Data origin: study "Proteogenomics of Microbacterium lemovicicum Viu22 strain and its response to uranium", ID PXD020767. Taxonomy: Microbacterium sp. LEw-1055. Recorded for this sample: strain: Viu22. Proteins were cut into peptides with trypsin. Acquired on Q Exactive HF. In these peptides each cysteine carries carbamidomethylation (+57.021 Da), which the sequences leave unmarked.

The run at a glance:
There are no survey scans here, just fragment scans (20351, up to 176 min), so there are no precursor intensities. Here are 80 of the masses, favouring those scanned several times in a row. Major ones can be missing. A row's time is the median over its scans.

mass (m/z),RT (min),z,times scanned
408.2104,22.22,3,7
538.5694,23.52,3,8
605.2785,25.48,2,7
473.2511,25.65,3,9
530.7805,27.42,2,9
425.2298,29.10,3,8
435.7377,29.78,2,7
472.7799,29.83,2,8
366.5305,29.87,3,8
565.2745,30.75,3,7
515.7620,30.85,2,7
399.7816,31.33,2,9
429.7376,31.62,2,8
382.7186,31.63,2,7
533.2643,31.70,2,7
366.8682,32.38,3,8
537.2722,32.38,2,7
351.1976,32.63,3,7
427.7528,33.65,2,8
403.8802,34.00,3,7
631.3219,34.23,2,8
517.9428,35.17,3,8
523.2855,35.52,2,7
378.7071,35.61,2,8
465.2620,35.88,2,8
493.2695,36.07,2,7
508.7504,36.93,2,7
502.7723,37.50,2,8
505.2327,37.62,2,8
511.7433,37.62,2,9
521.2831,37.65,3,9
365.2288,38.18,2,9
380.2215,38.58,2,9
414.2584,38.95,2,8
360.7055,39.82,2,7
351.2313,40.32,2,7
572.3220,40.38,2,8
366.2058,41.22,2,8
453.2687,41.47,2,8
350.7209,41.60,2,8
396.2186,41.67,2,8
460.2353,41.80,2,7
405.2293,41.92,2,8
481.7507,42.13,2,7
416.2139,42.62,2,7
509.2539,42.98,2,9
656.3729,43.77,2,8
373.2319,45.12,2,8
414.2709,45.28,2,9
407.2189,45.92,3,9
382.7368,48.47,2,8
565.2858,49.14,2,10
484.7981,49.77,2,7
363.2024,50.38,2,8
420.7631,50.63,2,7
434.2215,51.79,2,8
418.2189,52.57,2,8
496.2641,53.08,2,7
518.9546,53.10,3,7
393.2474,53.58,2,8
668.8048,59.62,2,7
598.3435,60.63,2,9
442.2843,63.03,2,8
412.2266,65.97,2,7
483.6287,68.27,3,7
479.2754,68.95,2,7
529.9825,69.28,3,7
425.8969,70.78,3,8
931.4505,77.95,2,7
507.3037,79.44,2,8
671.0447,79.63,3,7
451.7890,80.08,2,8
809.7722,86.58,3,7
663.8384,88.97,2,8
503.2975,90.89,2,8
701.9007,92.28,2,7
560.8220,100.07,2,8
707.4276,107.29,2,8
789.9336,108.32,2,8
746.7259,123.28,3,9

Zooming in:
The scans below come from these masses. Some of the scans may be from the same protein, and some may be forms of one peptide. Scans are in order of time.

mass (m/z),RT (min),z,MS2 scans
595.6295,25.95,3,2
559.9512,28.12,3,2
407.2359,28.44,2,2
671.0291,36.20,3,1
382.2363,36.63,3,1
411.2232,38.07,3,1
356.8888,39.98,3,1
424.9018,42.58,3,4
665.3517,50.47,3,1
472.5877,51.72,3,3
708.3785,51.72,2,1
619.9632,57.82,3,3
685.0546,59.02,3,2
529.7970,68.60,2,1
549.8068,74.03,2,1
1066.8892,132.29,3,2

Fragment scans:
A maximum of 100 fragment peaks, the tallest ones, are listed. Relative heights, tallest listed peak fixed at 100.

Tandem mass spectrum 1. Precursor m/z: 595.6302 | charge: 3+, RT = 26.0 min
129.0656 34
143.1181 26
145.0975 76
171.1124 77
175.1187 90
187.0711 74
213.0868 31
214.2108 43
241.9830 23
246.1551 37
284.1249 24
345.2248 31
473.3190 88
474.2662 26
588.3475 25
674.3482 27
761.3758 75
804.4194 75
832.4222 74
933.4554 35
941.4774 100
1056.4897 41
Sequence: IGEGTATVDHSEDKVAR
Assignment confidence: 99%
Close rivals: none
Labelled peaks: 143.12: a(2), 171.11: b(2), 175.12: y(1), 187.07: int(GE), 246.16: y(2), 345.22: y(3), 473.32: y(4), 588.35: y(5), 804.42: y(7), 941.48: y(8)

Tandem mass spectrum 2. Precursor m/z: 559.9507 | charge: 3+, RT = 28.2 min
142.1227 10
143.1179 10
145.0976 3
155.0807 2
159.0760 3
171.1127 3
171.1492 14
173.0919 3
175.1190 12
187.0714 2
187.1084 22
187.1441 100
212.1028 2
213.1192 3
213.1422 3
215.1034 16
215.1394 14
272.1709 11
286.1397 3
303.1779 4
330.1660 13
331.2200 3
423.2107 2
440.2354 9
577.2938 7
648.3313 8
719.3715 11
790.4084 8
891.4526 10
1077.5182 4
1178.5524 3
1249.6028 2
Sequence: TIDVATGETAAAHHQR
Assignment confidence: 99%
Close rivals: none
Labelled peaks: 143.12: int(VA-CO), 145.10: int(AT-CO), 155.08: int(AT-H2O), 159.08: int(TG), 171.11: int(VA), 173.09: int(AT), 175.12: y(1), 187.07: int(GE), 187.11: int(DV-CO), 187.14: a(2), 215.10: int(DV), 215.14: b(2), 286.14: int(DVA), 303.18: y(2), 330.17: b(3), 423.21: y(3)-NH3, 440.24: y(3), 577.29: y(4), 648.33: y(5), 719.37: y(6), 790.41: y(7), 891.45: y(8), 1077.52: y(10), 1178.55: y(11), 1249.60: y(12)

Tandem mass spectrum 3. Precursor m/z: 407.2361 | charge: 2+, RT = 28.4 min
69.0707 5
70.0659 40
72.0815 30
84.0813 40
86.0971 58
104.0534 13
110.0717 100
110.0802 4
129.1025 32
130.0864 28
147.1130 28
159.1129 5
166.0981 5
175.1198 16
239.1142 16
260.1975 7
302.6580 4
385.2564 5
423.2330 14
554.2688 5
Sequence: HTALMLK
Assignment confidence: 99%
Close rivals: none
Labelled peaks: 84.08: imm. K-NH3, 86.10: imm. L/I, 104.05: imm. M, 110.07: imm. H, 129.10: y(1)-H2O, 130.09: y(1)-NH3, 147.11: y(1), 239.11: b(2), 260.20: y(2), 423.23: b(4)

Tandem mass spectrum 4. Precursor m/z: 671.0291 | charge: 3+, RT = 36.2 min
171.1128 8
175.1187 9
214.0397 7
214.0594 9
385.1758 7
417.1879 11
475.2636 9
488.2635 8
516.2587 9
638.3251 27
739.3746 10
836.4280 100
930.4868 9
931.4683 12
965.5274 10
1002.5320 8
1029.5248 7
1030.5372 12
Sequence: QPAHVTGTVGVKPTYGGVSR
Assignment confidence: 90%
Close rivals: none
Labelled peaks: 175.12: y(1), 417.19: b(4)-NH3, 475.26: y(5), 516.26: b(5)-NH3, 638.33: y(6), 739.37: y(7), 836.43: y(8), 930.49: b(10)-H2O, 931.47: b(10)-NH3, 1030.54: b(11)-NH3

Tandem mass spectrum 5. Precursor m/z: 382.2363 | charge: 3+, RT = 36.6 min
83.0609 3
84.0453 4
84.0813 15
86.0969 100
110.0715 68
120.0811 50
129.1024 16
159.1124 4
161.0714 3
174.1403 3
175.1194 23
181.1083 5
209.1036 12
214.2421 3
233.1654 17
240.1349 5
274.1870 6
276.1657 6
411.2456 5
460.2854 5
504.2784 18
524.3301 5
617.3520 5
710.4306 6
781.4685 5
Sequence: ILHASVLHVR
Assignment confidence: 99%
Close rivals: none
Labelled peaks: 86.10: imm. L/I, 110.07: imm. H, 175.12: y(1), 181.11: int(HA-CO), 209.10: int(HA), 274.19: y(2), 411.25: y(3), 524.33: y(4), 710.43: y(6), 781.47: y(7)

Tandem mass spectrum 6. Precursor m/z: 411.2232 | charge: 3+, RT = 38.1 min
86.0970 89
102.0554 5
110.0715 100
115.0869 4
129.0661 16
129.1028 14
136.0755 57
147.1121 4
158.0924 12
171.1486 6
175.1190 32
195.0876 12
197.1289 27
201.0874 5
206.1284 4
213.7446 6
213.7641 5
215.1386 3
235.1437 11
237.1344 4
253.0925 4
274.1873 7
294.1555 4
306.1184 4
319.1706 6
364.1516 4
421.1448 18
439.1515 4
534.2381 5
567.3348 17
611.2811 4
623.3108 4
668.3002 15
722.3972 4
Sequence: EGHDLIGVHVR
Assignment confidence: 99%
Close rivals: none
Labelled peaks: 86.10: imm. L/I, 102.06: a(1), 110.07: imm. H, 158.09: y(1)-NH3, 175.12: y(1), 195.09: int(GH), 206.13: y(3)++, 237.13: int(VH), 253.09: int(HD), 274.19: y(2), 294.16: int(GVH), 306.12: b(3)-H2O, 421.14: b(4)-H2O, 439.15: b(4), 534.24: b(5)-H2O, 567.33: y(5)

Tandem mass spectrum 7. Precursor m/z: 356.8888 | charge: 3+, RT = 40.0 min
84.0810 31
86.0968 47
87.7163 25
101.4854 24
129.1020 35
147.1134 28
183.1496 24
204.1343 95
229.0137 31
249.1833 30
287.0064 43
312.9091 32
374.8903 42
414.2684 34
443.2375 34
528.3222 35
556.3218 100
Sequence: SRAAGLVPLGK
Assignment confidence: 99%
Close rivals: none
Labelled peaks: 84.08: imm. K-NH3, 86.10: imm. L/I, 129.10: y(1)-H2O, 147.11: y(1), 204.13: y(2), 414.27: y(4), 443.24: b(5), 556.32: b(6)

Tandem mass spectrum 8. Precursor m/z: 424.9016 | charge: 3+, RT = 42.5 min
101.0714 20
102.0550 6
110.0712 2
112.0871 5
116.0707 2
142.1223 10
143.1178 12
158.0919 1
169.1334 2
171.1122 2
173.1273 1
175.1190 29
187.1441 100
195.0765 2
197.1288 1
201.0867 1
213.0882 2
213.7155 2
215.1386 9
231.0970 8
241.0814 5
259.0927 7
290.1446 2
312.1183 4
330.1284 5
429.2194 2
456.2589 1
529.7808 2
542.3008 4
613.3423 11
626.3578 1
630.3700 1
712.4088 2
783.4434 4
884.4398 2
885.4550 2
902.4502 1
Sequence: TIEEAVAIRDR
Assignment confidence: 90%
Close rivals: none
Labelled peaks: 102.06: imm. E, 112.09: imm. R-NH3, 143.12: int(AV-CO), 158.09: y(1)-NH3, 171.11: int(AV), 175.12: y(1), 187.14: a(2), 197.13: b(2)-H2O, 201.09: int(EA), 215.14: b(2), 231.10: int(EE-CO), 241.08: int(EE-H2O), 259.09: int(EE), 290.14: y(2), 312.12: int(EEA-H2O), 330.13: int(EEA), 429.22: y(3)-NH3, 456.26: y(8)-H2O++, 529.78: y(9)++, 542.30: y(4)-NH3, 613.34: y(5)-NH3, 630.37: y(5), 712.41: y(6)-NH3, 783.44: y(7)-NH3

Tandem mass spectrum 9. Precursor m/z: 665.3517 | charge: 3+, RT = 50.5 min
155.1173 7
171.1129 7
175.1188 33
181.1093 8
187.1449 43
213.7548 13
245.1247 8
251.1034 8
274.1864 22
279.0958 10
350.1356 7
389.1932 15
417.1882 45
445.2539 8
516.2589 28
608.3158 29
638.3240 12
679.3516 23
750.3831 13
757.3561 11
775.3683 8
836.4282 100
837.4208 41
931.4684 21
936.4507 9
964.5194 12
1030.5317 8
Compared with scan 4, the neutral mass is about 17.03 Da lighter. Shared peaks include scan 4's y(1), y(6) and y(8).
Sequence: [-17.0265]-QPAHVTGTVGVKPTYGGVSR
Assignment confidence: 90%
Close rivals: none
Labelled peaks: 175.12: y(1), 245.12: y(2)-NH3, 389.19: a(4), 417.19: b(4), 516.26: b(5), 638.32: y(6), 757.36: b(8)-H2O, 775.37: b(8), 836.43: y(8), 931.47: b(10), 964.52: y(9), 1030.53: b(11)

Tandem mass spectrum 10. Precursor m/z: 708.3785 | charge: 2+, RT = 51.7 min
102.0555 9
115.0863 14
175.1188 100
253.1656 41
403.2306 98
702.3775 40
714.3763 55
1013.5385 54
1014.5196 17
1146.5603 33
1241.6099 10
Sequence: LRETVDALDVER
Assignment confidence: 90%
Close rivals: none
Labelled peaks: 102.06: imm. E, 175.12: y(1), 253.17: b(2)-NH3, 403.23: y(3), 702.38: y(6), 714.38: b(6), 1146.56: y(10)

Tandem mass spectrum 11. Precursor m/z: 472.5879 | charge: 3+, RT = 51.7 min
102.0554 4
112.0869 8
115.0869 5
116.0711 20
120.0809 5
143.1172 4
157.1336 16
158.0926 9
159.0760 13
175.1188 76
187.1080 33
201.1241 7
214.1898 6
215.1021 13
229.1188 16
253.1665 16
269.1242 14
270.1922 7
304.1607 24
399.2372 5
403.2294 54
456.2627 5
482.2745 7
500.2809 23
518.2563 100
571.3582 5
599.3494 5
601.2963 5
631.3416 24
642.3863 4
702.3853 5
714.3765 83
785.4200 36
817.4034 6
The same neutral mass as scan 10, in a different charge state and at about the same time. Recurring here: that scan's b(6), y(1), y(3) and y(6).
Sequence: LRETVDALDVER
Assignment confidence: 99%
Close rivals: none
Labelled peaks: 102.06: imm. E, 112.09: imm. R-NH3, 158.09: y(1)-NH3, 175.12: y(1), 187.11: int(VD-CO), 201.12: int(TV), 215.10: int(VD), 229.12: int(LD), 253.17: b(2)-NH3, 270.19: b(2), 304.16: y(2), 399.24: b(3), 403.23: y(3), 482.27: b(4)-H2O, 500.28: b(4), 518.26: y(4), 571.36: a(5), 599.35: b(5), 631.34: y(5), 702.39: y(6), 714.38: b(6), 785.42: b(7), 817.40: y(7)

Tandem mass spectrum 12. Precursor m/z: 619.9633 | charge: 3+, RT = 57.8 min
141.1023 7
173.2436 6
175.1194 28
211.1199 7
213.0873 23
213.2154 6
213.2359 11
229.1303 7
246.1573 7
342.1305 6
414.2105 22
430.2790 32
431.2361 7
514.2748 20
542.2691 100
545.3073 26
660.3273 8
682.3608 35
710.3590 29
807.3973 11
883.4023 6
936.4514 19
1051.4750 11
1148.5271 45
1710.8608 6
Sequence: ARGEQPAPDEFDDALAR
Assignment confidence: 99%
Close rivals: none
Labelled peaks: 175.12: y(1), 211.12: b(2)-NH3, 213.09: int(PD), 229.13: y(2)-NH3, 246.16: y(2), 342.13: int(PDE), 414.21: b(4), 430.28: y(4), 514.27: a(5), 542.27: b(5), 545.31: y(5), 660.33: y(6), 682.36: a(7), 710.36: b(7), 936.45: y(8), 1051.48: b(10), 1148.53: y(10)

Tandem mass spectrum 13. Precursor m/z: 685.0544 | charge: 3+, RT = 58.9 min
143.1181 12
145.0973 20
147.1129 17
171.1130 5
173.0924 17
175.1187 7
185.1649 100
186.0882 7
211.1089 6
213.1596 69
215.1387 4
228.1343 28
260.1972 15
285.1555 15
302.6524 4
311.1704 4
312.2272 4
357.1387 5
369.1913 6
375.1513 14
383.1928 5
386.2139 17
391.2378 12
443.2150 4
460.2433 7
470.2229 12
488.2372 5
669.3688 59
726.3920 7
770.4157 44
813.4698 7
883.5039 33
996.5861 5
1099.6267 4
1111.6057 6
Sequence: VIVQGITGGEGTKHTALMLK
Assignment confidence: 90%
Close rivals: none
Labelled peaks: 143.12: int(GI-CO), 147.11: y(1), 171.11: int(GI), 185.16: a(2), 186.09: int(QG), 213.16: b(2), 215.14: int(IT), 228.13: int(VQ), 260.20: y(2), 285.16: int(VQG), 312.23: b(3), 391.24: y(3), 770.42: y(15)-NH3++, 813.47: y(7), 1099.63: y(10)
Looks chimeric with: TASDLITPSVPNR, charge 2, m/z 685.87; its peaks: 173.09: b(2), 175.12: y(1), 375.15: b(4), 386.21: y(3), 488.24: b(5), 669.37: y(6), 883.50: y(8), 996.59: y(9), 1111.61: y(10)

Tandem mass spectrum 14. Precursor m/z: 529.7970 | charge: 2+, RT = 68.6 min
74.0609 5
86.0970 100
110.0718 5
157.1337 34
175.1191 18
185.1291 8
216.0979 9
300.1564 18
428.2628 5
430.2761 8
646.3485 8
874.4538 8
Sequence: IADITDALAR
Assignment confidence: 99%
Close rivals: none
Labelled peaks: 74.06: imm. T, 86.10: imm. L/I, 157.13: a(2), 175.12: y(1), 185.13: b(2), 300.16: b(3), 430.28: y(4), 646.35: y(6), 874.45: y(8)

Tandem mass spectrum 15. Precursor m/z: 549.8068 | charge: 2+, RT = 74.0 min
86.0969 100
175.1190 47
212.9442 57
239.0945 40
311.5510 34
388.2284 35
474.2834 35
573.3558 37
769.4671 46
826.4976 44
Sequence: NGTGPVVWLR
Assignment confidence: 99%
Close rivals: none
Labelled peaks: 86.10: imm. L/I, 175.12: y(1), 474.28: y(3), 573.36: y(4), 769.47: y(6), 826.50: y(7)

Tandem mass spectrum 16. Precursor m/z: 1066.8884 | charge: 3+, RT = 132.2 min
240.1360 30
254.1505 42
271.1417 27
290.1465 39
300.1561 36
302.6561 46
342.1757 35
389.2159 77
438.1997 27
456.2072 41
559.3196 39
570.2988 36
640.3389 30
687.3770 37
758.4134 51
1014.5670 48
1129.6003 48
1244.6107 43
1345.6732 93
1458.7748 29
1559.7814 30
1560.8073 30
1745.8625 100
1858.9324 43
Sequence: SEVGTLALDLAGNVIGETLTDDQKAQAVVDR
Assignment confidence: 90%
Close rivals: none
Labelled peaks: 271.14: int(GNV), 290.15: y(2), 300.16: int(ALD), 342.18: int(AGNV), 389.22: y(3), 456.21: b(5)-H2O, 559.32: y(5), 640.34: b(7)-H2O, 687.38: y(6), 758.41: y(7), 1014.57: y(9), 1129.60: y(10), 1244.61: y(11), 1345.67: y(12), 1458.77: y(13), 1559.78: y(14), 1745.86: y(16), 1858.93: y(17)

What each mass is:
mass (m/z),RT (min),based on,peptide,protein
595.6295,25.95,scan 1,IGEGTATVDHSEDKVAR,-
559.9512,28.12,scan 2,TIDVATGETAAAHHQR,-
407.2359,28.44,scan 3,HTALMLK,sucD
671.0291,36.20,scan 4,QPAHVTGTVGVKPTYGGVSR,gatA
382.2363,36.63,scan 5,ILHASVLHVR,-
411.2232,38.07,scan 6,EGHDLIGVHVR,-
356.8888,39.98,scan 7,SRAAGLVPLGK,gatA
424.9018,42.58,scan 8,TIEEAVAIRDR,NADH dehydrogenase (A0A147EVG0)
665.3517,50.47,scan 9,[-17.0265]-QPAHVTGTVGVKPTYGGVSR,gatA
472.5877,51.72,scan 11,LRETVDALDVER,-
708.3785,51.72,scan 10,LRETVDALDVER,-
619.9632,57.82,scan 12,ARGEQPAPDEFDDALAR,-
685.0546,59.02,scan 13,VIVQGITGGEGTKHTALMLK,sucD
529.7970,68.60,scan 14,IADITDALAR,-
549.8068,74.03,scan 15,NGTGPVVWLR,-
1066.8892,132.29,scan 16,SEVGTLALDLAGNVIGETLTDDQKAQAVVDR,-

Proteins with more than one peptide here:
- Scans 3 and 13: 2 peptides of Succinate--CoA ligase [ADP-forming] subunit alpha (sucD, A0A4Y3QIE1, Microbacterium testaceum). These scans cover residues 11-30 of its 300 residues.
- Scans 4, 7 and 9: 2 peptides of Glutamyl-tRNA(Gln) amidotransferase subunit A (gatA, A0A4Y3QPV1, Microbacterium testaceum). These scans cover residues 111-121 and 181-200 of its 506 residues.